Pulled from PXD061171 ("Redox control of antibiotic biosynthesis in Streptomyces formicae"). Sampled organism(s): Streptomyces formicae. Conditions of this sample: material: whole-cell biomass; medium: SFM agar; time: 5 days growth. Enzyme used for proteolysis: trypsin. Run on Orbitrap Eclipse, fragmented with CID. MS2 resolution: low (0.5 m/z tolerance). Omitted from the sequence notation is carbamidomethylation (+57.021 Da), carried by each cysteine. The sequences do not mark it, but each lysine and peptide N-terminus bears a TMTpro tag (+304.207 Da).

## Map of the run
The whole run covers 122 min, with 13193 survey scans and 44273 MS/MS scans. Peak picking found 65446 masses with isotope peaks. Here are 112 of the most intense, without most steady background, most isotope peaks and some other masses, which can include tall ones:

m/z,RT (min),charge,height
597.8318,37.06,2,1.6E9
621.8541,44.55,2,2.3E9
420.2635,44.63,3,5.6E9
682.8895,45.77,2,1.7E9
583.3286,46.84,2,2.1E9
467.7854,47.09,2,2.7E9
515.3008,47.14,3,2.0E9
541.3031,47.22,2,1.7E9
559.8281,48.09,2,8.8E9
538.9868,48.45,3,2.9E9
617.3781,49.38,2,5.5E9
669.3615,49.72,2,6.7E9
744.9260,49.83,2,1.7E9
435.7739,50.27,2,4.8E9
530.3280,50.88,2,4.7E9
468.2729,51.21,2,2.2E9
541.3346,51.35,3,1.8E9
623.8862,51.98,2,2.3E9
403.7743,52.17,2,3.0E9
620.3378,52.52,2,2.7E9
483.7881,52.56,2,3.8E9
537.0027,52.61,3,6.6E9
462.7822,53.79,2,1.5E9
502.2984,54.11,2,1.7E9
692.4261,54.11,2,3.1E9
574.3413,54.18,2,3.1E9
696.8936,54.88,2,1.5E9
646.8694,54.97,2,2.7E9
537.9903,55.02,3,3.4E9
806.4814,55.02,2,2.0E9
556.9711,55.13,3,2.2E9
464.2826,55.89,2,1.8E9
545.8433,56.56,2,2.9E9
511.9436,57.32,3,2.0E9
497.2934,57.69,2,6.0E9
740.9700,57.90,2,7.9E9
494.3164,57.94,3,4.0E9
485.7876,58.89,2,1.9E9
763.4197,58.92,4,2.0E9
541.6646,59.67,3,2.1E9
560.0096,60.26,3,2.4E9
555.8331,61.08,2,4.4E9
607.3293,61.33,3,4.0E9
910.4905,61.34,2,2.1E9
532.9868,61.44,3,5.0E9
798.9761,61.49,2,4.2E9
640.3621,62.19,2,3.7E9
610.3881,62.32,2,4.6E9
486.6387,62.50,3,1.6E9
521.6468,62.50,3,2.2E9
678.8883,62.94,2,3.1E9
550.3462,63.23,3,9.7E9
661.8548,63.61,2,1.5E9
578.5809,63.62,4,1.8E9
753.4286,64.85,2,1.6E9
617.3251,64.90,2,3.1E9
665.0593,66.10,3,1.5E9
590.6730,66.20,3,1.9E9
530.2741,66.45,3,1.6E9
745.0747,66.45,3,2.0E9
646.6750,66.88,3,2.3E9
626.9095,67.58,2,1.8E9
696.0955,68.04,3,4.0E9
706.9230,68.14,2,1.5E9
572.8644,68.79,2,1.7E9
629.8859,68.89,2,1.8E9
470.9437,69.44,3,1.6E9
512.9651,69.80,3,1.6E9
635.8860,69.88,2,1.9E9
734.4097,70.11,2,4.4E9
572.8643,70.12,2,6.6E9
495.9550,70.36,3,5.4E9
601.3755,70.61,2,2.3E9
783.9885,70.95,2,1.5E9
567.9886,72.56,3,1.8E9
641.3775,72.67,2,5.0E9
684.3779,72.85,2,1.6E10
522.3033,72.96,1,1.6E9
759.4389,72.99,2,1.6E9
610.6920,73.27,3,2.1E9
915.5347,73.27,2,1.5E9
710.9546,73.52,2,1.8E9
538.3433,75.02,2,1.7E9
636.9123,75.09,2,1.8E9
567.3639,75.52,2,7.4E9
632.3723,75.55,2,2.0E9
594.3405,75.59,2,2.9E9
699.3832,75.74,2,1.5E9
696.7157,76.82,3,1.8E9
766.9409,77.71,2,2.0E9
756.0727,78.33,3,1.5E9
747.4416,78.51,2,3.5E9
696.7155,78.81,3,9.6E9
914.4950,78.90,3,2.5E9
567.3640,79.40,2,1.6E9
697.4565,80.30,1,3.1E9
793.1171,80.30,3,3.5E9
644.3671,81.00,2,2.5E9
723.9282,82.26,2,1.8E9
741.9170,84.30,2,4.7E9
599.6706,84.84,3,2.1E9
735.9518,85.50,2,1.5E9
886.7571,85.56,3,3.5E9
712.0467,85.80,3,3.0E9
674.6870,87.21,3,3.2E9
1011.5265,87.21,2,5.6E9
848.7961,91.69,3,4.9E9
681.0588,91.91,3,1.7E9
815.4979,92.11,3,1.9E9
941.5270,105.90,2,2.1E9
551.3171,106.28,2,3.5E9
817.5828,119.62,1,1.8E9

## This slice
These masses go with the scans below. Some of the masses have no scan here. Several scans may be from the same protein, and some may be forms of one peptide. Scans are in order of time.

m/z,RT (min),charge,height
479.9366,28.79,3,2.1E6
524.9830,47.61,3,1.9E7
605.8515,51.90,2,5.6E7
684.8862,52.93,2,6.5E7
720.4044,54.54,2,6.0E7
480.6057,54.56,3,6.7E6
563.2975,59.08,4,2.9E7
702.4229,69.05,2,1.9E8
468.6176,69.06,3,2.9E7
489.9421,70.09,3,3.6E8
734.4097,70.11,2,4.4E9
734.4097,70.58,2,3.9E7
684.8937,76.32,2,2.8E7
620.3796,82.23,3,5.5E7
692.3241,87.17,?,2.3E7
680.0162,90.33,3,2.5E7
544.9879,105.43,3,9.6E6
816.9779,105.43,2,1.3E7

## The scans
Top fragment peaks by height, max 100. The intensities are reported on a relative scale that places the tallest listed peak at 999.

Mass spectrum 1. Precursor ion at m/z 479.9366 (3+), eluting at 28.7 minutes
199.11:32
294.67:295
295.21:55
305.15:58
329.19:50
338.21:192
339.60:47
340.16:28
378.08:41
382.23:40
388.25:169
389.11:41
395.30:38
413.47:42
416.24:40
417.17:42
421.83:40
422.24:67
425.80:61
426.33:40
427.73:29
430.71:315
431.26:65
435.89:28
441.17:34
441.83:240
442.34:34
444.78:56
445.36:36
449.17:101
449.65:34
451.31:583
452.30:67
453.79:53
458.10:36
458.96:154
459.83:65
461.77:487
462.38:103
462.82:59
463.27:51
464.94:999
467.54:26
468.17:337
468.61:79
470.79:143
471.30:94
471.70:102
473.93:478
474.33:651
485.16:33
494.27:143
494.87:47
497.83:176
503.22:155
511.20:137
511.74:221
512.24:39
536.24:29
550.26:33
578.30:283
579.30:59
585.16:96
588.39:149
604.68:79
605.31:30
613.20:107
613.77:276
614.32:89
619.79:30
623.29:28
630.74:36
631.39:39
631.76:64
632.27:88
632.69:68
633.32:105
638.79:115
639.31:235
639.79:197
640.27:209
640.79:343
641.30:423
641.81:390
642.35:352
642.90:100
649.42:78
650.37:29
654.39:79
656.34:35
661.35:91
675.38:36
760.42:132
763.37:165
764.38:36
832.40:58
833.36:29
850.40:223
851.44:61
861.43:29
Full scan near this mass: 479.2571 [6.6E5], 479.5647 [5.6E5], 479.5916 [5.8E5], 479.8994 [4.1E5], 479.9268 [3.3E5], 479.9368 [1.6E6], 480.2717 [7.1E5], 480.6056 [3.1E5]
Proposed peptides:
- SGEANSHK	0.85
Protein: Uracil-DNA glycosylase (ung, A0A291Q3N1)
Identified fragments: 294.67: y2++, 338.21: y3++, 430.71: y5++, 449.17: b2, 451.31: y1, 452.30: y1 M+1, 474.33: precursor-H2O+++, 494.27: b7++, 550.26: a3, 578.30: b3, 579.30: b3 M+1, 588.39: y2, 649.42: b4, 650.37: b4 M+1, 675.38: y3, 763.37: b5, 764.38: b5 M+1, 850.40: b6, 851.44: b6 M+1

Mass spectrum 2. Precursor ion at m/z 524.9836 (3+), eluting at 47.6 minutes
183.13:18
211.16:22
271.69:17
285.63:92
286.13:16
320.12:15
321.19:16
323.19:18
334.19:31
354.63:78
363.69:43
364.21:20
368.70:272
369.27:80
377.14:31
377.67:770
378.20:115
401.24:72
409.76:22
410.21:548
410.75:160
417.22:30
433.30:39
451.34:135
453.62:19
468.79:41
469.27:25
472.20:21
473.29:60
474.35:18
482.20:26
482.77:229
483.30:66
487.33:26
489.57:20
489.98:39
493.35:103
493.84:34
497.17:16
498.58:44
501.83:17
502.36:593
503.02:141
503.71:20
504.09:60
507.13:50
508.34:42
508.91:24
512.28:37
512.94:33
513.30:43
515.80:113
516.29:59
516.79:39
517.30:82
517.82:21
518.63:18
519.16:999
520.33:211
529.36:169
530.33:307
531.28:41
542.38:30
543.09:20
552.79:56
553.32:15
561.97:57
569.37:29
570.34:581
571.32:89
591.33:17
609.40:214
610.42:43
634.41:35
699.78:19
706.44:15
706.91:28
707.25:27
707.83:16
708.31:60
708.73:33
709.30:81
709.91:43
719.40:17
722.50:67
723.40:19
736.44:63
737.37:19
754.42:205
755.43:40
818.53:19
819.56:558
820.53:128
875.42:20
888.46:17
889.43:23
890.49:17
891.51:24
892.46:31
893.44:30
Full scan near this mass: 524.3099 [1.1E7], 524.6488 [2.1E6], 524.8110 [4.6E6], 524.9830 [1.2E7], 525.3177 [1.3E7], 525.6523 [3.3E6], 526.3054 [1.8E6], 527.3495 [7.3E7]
Proposed peptides:
- GAHPSPLSAK	0.99
Protein: Uracil-DNA glycosylase (ung, A0A291Q3N1)
Identified fragments: 285.63: b3++, 368.70: b5-H2O++, 377.67: b5++, 410.21: y5++, 451.34: y1, 482.77: b7++, 493.35: y7-H2O++, 502.36: y7++, 517.30: b8-H2O++, 519.16: precursor-H2O+++, 542.38: a3, 570.34: b3, 571.32: b3 M+1, 609.40: y3, 610.42: y3 M+1, 722.50: y4, 723.40: y4 M+1, 736.44: b5-H2O, 737.37: b5-H2O M+1, 754.42: b5, 755.43: b5 M+1, 819.56: y5, 820.53: y5 M+1

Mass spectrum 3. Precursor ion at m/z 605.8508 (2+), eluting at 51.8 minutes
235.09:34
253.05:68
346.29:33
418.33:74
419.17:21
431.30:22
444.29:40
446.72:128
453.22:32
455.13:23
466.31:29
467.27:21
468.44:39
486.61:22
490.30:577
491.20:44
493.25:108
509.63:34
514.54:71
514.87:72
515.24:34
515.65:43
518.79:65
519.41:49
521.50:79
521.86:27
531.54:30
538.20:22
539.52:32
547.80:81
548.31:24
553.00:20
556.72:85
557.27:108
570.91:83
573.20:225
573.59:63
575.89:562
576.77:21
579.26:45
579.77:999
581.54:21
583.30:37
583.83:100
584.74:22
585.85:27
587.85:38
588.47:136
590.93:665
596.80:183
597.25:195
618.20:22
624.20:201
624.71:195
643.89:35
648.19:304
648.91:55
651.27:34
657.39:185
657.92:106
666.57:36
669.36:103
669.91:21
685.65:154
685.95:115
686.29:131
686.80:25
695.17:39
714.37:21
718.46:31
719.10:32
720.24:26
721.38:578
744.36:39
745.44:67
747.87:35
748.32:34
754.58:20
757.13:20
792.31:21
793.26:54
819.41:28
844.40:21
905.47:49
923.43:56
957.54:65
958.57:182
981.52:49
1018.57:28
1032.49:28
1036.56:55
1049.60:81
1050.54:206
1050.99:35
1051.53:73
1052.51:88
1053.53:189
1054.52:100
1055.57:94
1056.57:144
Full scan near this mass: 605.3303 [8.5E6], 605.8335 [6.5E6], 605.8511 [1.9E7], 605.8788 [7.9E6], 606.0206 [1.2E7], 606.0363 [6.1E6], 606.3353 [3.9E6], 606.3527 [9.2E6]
Proposed peptides:
- STLDTTIR	0.95
Protein: Large ribosomal subunit protein uL18 (rplR, A0A291QDP9)
Identified fragments: 490.30: y4, 491.20: y4 M+1, 493.25: b2, 588.47: b3-H2O, 596.80: precursor-H2O++, 718.46: y6, 721.38: b4, 819.41: y7, 905.47: b6-H2O, 923.43: b6, 1018.57: b7-H2O, 1036.56: b7

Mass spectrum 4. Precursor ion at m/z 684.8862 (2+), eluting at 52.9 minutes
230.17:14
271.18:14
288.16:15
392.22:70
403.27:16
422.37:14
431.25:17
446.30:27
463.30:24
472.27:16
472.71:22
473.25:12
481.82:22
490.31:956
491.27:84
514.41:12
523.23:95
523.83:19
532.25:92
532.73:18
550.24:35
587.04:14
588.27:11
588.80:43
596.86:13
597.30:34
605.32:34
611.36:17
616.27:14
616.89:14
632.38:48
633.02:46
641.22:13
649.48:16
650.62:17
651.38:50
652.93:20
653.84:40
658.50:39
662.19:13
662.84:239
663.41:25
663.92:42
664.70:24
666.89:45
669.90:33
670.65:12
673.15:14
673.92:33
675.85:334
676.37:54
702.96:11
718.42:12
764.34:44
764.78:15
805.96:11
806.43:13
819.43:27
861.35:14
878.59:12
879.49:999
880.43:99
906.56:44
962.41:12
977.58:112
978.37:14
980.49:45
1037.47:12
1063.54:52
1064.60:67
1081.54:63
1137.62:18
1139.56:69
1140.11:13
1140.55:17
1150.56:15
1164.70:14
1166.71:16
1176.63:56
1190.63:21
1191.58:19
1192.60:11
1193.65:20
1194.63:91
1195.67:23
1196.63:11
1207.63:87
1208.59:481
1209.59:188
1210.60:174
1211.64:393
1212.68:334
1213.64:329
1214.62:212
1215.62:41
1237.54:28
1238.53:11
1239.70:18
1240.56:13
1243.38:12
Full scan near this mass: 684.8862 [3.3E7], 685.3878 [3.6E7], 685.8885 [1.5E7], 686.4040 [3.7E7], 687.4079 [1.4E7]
Against scan 3, the neutral mass is about 158.07 Da heavier. Recurring here: scan 3's y4 and y7. Shifted by that mass: that scan's b2 to 651.38 (b4 here), b4 to 879.49 (b6 here), b6 to 1081.54 (b8 here), b7 to 1194.63 (b9 here).
Proposed peptides:
- SASTLDTTIR	0.99
Protein: Large ribosomal subunit protein uL18 (rplR, A0A291QDP9)
Identified fragments: 392.22: b1, 463.30: b2, 490.31: y4, 491.27: y4 M+1, 532.25: b3-H2O, 550.24: b3, 605.32: y5, 651.38: b4, 675.85: precursor-H2O++, 764.34: b5, 819.43: y7, 879.49: b6, 880.43: b6 M+1, 906.56: y8, 977.58: y9, 980.49: b7, 1063.54: b8-H2O, 1081.54: b8, 1176.63: b9-H2O, 1194.63: b9, 1195.67: b9 M+1

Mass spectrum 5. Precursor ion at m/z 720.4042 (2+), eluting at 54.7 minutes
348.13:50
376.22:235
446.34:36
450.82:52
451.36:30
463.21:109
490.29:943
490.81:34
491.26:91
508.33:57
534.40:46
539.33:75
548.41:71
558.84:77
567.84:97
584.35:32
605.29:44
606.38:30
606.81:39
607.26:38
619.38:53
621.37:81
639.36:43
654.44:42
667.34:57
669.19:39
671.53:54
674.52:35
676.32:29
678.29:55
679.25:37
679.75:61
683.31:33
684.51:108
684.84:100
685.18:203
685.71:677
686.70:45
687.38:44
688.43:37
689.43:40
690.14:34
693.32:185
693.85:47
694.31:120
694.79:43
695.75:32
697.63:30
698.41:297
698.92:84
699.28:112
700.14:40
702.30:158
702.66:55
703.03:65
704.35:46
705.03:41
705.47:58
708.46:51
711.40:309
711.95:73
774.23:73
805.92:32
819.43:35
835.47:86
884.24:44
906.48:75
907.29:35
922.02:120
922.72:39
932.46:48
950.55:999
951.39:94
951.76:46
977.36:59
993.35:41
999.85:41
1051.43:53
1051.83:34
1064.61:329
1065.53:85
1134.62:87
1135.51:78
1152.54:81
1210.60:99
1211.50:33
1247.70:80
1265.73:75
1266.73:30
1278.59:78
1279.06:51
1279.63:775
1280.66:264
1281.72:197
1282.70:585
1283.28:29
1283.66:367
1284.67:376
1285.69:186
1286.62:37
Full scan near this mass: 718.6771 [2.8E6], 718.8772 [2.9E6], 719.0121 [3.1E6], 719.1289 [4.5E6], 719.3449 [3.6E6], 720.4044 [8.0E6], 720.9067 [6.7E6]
Against scan 4, the neutral mass is about 71.04 Da heavier. The peaks in common include that scan's y4, y5, y7 and y8. Moved by the same mass: scan 4's b1 to 463.21 (b2 here), b2 to 534.40 (b3 here), b3 to 621.37 (b4 here), b5 to 835.47 (b6 here), b6 to 950.55 (b7 here).
Proposed peptides:
- ASASTLDTTIR	0.99
Protein: Large ribosomal subunit protein uL18 (rplR, A0A291QDP9)
Identified fragments: 376.22: b1, 463.21: b2, 490.29: y4, 534.40: b3, 605.29: y5, 621.37: b4, 704.35: b5-H2O, 711.40: precursor-H2O++, 819.43: y7, 835.47: b6, 906.48: y8, 907.29: y8 M+1, 932.46: b7-H2O, 950.55: b7, 951.39: b7 M+1, 1064.61: y10, 1065.53: y10 M+1, 1134.62: b9-H2O, 1135.51: b9-H2O M+1, 1152.54: b9, 1247.70: b10-H2O, 1265.73: b10, 1266.73: b10 M+1

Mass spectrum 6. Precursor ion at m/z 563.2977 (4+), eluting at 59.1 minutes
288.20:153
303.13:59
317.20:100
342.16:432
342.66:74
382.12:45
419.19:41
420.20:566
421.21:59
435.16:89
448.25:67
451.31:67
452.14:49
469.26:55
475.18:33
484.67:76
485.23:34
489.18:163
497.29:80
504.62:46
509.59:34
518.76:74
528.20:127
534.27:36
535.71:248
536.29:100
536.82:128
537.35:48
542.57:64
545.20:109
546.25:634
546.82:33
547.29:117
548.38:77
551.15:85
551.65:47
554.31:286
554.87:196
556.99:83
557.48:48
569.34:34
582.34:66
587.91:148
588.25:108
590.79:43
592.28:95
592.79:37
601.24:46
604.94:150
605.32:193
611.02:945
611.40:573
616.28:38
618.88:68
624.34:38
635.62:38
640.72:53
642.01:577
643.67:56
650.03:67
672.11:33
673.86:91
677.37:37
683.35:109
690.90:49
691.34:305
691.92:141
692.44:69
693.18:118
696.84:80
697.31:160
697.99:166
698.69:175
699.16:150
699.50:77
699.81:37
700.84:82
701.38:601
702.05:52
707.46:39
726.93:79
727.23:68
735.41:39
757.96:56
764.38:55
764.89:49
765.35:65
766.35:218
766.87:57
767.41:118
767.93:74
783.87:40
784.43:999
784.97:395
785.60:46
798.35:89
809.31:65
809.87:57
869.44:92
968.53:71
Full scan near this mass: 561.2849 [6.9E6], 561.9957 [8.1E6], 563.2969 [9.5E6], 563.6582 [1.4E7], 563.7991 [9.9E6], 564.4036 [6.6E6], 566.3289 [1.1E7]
Proposed peptides:
- DGRPQPDLVVADHGWAGR	0.99
Protein: Phosphatase (KY5_2911, A0A291Q8A0)
Identified fragments: 303.13: y3, 317.20: b3++, 342.16: y6++, 420.20: b1, 421.21: b1 M+1, 435.16: y8++, 489.18: y4, 528.20: y5-H2O, 535.71: b7++, 546.25: y5, 588.25: b14+++, 592.28: b8++ or y16+++, 611.02: y17+++, 642.01: b9++, 673.86: b16+++, 683.35: y6, 691.34: b10++, 697.31: y13++, 784.43: b12++, 798.35: y7, 869.44: y8, 968.53: y9

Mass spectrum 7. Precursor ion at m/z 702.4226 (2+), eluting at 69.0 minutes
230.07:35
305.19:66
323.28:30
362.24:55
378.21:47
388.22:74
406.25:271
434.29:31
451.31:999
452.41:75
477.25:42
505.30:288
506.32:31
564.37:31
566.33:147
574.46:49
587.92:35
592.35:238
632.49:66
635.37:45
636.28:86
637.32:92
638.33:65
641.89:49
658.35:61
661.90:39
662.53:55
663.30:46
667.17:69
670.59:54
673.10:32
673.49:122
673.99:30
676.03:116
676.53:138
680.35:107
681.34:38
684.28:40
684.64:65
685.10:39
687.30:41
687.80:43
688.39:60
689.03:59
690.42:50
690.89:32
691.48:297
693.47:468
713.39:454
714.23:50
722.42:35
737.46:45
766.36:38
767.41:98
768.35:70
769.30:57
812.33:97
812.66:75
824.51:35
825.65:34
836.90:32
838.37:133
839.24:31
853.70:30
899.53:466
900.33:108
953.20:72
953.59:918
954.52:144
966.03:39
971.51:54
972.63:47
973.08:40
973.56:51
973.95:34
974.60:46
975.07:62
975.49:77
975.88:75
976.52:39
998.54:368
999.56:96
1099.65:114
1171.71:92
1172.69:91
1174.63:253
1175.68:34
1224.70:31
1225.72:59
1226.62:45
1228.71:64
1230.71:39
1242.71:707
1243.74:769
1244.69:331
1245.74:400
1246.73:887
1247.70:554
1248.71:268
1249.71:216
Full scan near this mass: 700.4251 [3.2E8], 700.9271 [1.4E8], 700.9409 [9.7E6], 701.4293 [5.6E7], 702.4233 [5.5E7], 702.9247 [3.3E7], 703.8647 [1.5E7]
Proposed peptides:
- TVSVFDK	0.99
Protein: Lipoprotein (KY5_2283, A0A291Q6E4)
Identified fragments: 378.21: a1, 406.25: b1, 434.29: y1-NH3, 451.31: y1, 452.41: y1 M+1, 477.25: a2, 505.30: b2, 506.32: b2 M+1, 564.37: a3, 566.33: y2, 592.35: b3, 673.49: b4-H2O, 691.48: b4, 693.47: precursor-H2O++, 713.39: y3, 714.23: y3 M+1, 812.33: y4, 838.37: b5, 839.24: b5 M+1, 899.53: y5, 953.59: b6, 954.52: b6 M+1, 998.54: y6, 999.56: y6 M+1

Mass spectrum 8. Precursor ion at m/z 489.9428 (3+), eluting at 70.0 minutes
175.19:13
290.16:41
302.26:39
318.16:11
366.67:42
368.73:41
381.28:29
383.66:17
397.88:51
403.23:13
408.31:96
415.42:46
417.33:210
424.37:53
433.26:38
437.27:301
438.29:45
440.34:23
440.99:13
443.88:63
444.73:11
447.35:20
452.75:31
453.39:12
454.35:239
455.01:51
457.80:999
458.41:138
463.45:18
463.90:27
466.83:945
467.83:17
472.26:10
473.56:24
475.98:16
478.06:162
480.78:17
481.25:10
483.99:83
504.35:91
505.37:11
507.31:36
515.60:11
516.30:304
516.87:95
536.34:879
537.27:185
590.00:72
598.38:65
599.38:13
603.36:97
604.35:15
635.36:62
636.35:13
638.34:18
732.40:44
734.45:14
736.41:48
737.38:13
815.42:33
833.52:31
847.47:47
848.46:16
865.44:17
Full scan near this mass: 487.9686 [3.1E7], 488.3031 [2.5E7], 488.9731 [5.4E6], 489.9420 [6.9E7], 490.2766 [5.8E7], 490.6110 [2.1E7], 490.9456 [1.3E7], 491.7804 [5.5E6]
Proposed peptides:
- AAGVETVVFDR	0.99
Protein: Large ribosomal subunit protein uL18 (rplR, A0A291QDP9)
Identified fragments: 290.16: y2, 366.67: b5++, 368.73: y6++, 408.31: b6-H2O++, 417.33: b6++, 433.26: y7++, 437.27: y3, 438.29: y3 M+1, 447.35: b2, 457.80: b7-H2O++, 466.83: b7++, 483.99: precursor-H2O+++, 504.35: b3, 505.37: b3 M+1, 507.31: b8-H2O++, 516.30: b8++, 536.34: y4, 537.27: y4 M+1, 590.00: b9++, 603.36: b4, 604.35: b4 M+1, 635.36: y5, 636.35: y5 M+1, 732.40: b5, 736.41: y6, 737.38: y6 M+1, 833.52: b6, 847.47: y7-H2O, 848.46: y7-H2O M+1, 865.44: y7

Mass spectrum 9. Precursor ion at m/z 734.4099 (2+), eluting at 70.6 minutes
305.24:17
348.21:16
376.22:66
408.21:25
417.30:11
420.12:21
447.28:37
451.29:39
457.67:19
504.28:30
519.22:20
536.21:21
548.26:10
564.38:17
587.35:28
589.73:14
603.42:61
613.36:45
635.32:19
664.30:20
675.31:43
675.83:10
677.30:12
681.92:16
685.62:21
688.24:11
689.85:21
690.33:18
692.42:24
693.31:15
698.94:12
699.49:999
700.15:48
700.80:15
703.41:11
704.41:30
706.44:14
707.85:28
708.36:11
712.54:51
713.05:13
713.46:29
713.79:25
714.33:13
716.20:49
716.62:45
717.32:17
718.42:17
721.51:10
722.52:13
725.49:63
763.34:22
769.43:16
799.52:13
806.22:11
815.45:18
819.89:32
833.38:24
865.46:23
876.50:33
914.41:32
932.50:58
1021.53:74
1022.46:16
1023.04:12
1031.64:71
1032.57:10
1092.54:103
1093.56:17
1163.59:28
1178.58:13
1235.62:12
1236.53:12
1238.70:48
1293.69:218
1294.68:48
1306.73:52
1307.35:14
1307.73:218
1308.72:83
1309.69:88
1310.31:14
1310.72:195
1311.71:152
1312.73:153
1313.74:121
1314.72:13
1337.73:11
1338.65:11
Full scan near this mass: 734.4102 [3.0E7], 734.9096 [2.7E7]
Same neutral mass as scan 8, at another charge. The peaks in common include that scan's b2, b3, b4, b6, y4 and y7.
Proposed peptides:
- AAGVETVVFDR	0.99
Protein: Large ribosomal subunit protein uL18 (rplR, A0A291QDP9)
Identified fragments: 376.22: b1, 420.12: y3-NH3, 447.28: b2, 504.28: b3, 519.22: y4-NH3, 536.21: y4, 603.42: b4, 704.41: a5, 725.49: precursor-H2O++, 833.38: b6, 865.46: y7, 932.50: b7, 1021.53: y9, 1022.46: y9 M+1, 1031.64: b8, 1032.57: b8 M+1, 1092.54: y10, 1093.56: y10 M+1, 1293.69: b10, 1294.68: b10 M+1

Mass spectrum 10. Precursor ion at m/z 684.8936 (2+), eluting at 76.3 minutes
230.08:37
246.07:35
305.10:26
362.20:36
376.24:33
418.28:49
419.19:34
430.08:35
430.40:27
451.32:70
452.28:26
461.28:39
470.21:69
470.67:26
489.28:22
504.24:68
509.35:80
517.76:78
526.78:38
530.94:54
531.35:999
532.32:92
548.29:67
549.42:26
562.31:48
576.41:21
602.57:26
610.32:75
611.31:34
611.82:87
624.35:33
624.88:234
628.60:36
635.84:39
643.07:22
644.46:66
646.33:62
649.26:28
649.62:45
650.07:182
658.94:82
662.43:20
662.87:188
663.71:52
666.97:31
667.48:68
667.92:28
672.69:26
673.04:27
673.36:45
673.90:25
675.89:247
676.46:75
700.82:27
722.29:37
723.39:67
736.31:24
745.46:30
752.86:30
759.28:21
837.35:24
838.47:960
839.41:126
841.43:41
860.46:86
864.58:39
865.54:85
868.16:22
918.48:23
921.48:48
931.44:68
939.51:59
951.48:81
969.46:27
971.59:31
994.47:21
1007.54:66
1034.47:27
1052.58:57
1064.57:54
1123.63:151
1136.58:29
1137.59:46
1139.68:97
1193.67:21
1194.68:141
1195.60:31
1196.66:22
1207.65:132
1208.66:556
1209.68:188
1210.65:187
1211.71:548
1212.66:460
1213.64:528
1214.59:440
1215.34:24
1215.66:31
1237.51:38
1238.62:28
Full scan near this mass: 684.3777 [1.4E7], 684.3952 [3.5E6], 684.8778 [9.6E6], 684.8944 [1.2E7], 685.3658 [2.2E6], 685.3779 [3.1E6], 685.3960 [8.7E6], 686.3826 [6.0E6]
Proposed peptides:
- GFTLDTLAAR	0.99
Protein: Putative transcriptional regulatory protein (KY5_1015c, A0A291Q3D6)
Identified fragments: 246.07: y2, 362.20: b1, 430.40: y4, 509.35: b2, 531.35: y5, 532.32: y5 M+1, 610.32: b3, 611.31: b3 M+1, 646.33: y6, 675.89: precursor-H2O++, 723.39: b4, 838.47: b5, 839.41: b5 M+1, 860.46: y8, 921.48: b6-H2O, 939.51: b6, 1007.54: y9, 1052.58: b7, 1123.63: b8, 1194.68: b9, 1195.60: b9 M+1

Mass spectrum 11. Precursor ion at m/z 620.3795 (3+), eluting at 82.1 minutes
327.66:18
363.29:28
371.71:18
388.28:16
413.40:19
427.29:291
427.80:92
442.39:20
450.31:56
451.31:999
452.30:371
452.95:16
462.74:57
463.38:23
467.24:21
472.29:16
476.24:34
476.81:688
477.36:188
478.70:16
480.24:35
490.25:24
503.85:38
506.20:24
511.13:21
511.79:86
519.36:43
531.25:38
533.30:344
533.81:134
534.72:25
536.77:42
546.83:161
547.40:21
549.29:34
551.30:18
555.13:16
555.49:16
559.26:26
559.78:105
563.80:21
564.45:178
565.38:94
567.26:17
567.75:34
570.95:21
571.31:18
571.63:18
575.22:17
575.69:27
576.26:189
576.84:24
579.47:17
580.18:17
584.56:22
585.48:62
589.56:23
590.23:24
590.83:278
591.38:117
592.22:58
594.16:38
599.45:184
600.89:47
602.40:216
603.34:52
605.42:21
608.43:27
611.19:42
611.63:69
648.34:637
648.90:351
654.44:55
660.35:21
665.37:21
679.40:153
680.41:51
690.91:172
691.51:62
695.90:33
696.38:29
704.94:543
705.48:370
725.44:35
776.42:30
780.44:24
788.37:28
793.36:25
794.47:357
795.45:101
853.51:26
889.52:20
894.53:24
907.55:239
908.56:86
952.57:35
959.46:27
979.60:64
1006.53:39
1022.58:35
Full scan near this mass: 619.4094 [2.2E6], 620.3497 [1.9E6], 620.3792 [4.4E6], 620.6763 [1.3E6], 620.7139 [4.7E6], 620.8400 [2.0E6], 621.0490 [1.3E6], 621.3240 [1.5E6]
Proposed peptides:
- HIVAQVIDDIK	0.99
Protein: Large ribosomal subunit protein uL18 (rplR, A0A291QDP9)
Identified fragments: 427.29: b5++, 451.31: y1, 452.30: y1 M+1, 476.81: b6++, 503.85: y6++, 533.30: b7++, 547.40: y2-NH3, 564.45: y2, 590.83: b8++, 648.34: b9++, 654.44: b3, 679.40: y3, 680.41: y3 M+1, 704.94: b10++, 725.44: b4, 776.42: y4-H2O, 794.47: y4, 795.45: y4 M+1, 853.51: b5, 907.55: y5, 908.56: y5 M+1, 952.57: b6, 1006.53: y6

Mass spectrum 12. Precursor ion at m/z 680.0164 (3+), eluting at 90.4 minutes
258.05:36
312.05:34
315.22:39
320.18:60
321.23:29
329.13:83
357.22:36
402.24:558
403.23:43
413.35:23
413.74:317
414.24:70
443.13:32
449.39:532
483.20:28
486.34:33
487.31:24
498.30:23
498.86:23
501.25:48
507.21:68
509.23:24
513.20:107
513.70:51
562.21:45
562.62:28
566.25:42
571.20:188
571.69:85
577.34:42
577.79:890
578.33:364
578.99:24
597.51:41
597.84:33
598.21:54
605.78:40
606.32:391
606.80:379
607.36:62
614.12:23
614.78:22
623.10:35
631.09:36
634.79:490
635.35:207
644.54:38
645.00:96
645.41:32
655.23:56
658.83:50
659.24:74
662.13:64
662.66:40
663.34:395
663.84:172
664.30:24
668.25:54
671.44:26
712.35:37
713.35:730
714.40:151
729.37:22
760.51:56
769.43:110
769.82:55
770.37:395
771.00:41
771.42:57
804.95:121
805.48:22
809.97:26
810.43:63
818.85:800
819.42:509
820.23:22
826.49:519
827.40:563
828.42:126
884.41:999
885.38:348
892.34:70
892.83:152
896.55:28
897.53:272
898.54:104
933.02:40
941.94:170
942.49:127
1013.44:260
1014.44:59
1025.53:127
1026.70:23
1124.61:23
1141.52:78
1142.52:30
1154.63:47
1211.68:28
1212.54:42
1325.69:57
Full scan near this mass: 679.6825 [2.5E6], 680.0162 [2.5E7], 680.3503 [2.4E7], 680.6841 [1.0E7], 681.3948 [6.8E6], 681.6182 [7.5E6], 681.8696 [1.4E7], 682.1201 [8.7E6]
Proposed peptides:
- FLFDGGRLDSDQAHR	0.75
- FLFDGGRDLSDQAHR	0.15
The order of two neighbouring residues is in doubt.
Protein: Putative ATP/GTP-binding protein (KY5_0870c, A0A291Q2Z8), if the peptide is right
Identified fragments (top candidate): 312.05: y2, 577.79: y10++, 606.32: y11++ or b8++, 663.34: b9++, 712.35: b3, 713.35: y6, 714.40: y6 M+1, 819.42: b12-H2O++, 827.40: b4, 884.41: b5, 885.38: b5 M+1, 1154.63: y10, 1211.68: y11, 1325.69: b9

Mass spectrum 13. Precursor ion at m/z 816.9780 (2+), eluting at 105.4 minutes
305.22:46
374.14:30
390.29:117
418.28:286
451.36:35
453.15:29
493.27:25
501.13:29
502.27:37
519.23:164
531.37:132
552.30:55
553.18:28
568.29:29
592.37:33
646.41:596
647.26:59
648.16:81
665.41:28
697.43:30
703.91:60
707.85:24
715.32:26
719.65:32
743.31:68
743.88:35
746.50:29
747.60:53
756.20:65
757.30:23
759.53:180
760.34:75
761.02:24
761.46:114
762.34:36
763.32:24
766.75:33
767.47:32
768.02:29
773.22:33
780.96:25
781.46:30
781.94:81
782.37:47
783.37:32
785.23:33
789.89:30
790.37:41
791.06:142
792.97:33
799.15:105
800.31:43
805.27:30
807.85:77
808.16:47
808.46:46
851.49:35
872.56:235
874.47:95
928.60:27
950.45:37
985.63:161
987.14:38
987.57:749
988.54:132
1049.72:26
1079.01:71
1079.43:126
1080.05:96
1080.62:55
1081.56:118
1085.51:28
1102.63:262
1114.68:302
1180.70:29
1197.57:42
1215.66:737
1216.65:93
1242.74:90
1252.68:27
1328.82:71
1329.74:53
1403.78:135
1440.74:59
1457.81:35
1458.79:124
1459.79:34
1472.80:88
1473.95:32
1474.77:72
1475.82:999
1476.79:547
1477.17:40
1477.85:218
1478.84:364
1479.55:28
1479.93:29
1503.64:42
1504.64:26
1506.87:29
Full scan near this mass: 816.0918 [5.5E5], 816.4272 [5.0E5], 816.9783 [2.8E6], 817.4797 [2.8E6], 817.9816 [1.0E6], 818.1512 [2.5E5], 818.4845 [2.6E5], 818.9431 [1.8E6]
Proposed peptides:
- ILDLLLEQSER	0.99
Protein: ATP-dependent Clp protease ATP-binding subunit ClpA (KY5_7762c, A0A291QLR8)
Identified fragments: 374.14: y3-NH3, 390.29: a1, 418.28: b1, 502.27: y4-NH3, 519.23: y4, 531.37: b2, 646.41: b3, 647.26: b3 M+1, 648.16: y5, 743.31: y6-H2O, 759.53: b4, 760.34: b4 M+1, 761.46: y6, 762.34: y6 M+1, 872.56: b5, 874.47: y7, 985.63: b6, 987.57: y8, 988.54: y8 M+1, 1085.51: y9-NH3, 1102.63: y9, 1114.68: b7, 1197.57: y10-H2O, 1215.66: y10, 1216.65: y10 M+1, 1242.74: b8, 1440.74: b10-H2O, 1458.79: b10, 1459.79: b10 M+1

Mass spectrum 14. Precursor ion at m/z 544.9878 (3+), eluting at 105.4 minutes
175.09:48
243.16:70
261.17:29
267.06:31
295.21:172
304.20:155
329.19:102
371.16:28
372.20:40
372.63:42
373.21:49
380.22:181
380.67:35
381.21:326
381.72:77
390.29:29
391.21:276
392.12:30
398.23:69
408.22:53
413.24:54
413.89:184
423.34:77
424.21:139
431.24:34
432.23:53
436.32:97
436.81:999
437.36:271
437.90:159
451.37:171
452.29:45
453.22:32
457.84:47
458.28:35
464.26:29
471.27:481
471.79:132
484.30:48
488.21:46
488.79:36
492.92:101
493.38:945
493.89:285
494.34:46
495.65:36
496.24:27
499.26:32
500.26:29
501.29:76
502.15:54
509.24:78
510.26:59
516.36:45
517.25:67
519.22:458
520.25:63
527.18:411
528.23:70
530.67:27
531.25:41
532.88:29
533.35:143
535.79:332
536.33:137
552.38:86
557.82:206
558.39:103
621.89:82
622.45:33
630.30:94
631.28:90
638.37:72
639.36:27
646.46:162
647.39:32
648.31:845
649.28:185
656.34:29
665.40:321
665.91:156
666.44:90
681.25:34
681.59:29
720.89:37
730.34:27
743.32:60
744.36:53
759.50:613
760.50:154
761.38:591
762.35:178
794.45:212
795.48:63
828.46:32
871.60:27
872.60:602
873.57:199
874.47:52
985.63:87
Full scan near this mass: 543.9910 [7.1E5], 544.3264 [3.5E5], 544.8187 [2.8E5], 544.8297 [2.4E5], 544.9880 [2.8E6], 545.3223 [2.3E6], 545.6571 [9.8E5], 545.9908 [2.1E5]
The same neutral mass as scan 13, in a different charge state and at about the same time. The peaks in common include that scan's b3, b4, b5, b6, y4, y5 and y6.
Proposed peptides:
- ILDLLLEQSER	0.99
Protein: ATP-dependent Clp protease ATP-binding subunit ClpA (KY5_7762c, A0A291QLR8)
Identified fragments: 175.09: y1, 304.20: y2, 373.21: y3-H2O, 381.21: y6++, 390.29: a1, 391.21: y3, 392.12: y3 M+1, 436.81: b5++, 493.38: b6++, 501.29: y4-H2O, 519.22: y4, 520.25: y4 M+1, 557.82: b7++, 621.89: b8++, 630.30: y5-H2O, 646.46: b3, 647.39: b3 M+1, 648.31: y5, 649.28: y5 M+1, 665.40: b9++, 759.50: b4, 760.50: b4 M+1, 761.38: y6, 762.35: y6 M+1, 872.60: b5, 873.57: b5 M+1, 985.63: b6

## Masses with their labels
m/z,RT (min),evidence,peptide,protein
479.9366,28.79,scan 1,SGEANSHK,ung
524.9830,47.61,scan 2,GAHPSPLSAK,ung
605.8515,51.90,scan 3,STLDTTIR,rplR
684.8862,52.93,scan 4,SASTLDTTIR,rplR
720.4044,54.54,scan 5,ASASTLDTTIR,rplR
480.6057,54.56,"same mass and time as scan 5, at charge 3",ASASTLDTTIR,rplR
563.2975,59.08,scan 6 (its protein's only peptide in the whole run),DGRPQPDLVVADHGWAGR,Phosphatase (A0A291Q8A0) (rests on one peptide)
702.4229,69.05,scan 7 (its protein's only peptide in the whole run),TVSVFDK,Lipoprotein (A0A291Q6E4) (rests on one peptide)
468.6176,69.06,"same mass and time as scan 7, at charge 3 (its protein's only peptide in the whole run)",TVSVFDK,Lipoprotein (A0A291Q6E4) (rests on one peptide)
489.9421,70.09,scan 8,AAGVETVVFDR,rplR
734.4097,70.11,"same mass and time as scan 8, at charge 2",AAGVETVVFDR,rplR
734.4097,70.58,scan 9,AAGVETVVFDR,rplR
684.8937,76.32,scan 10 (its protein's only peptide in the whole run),GFTLDTLAAR,Putative transcriptional regulatory protein (A0A291Q3D6) (rests on one peptide)
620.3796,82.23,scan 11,HIVAQVIDDIK,rplR
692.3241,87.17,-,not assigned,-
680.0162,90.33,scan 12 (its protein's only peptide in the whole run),FLFDGGRLDSDQAHR (uncertain),"Putative ATP/GTP-binding protein (A0A291Q2Z8), if the peptide is right (rests on one peptide)"
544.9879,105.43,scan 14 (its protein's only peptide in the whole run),ILDLLLEQSER,ATP-dependent Clp protease ATP-binding subunit ClpA (A0A291QLR8) (rests on one peptide)
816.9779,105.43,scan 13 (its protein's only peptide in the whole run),ILDLLLEQSER,ATP-dependent Clp protease ATP-binding subunit ClpA (A0A291QLR8) (rests on one peptide)

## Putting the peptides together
- Scans 1 and 2: 2 peptides of Uracil-DNA glycosylase (ung, A0A291Q3N1). These scans cover residues 132-139 and 187-196 of its 227 residues.
- Scans 3, 4, 5, 8, 9 and 11: 5 peptides of Large ribosomal subunit protein uL18 (rplR, A0A291QDP9). These scans cover residues 46-56, 61-71 and 94-104 of its 127 residues.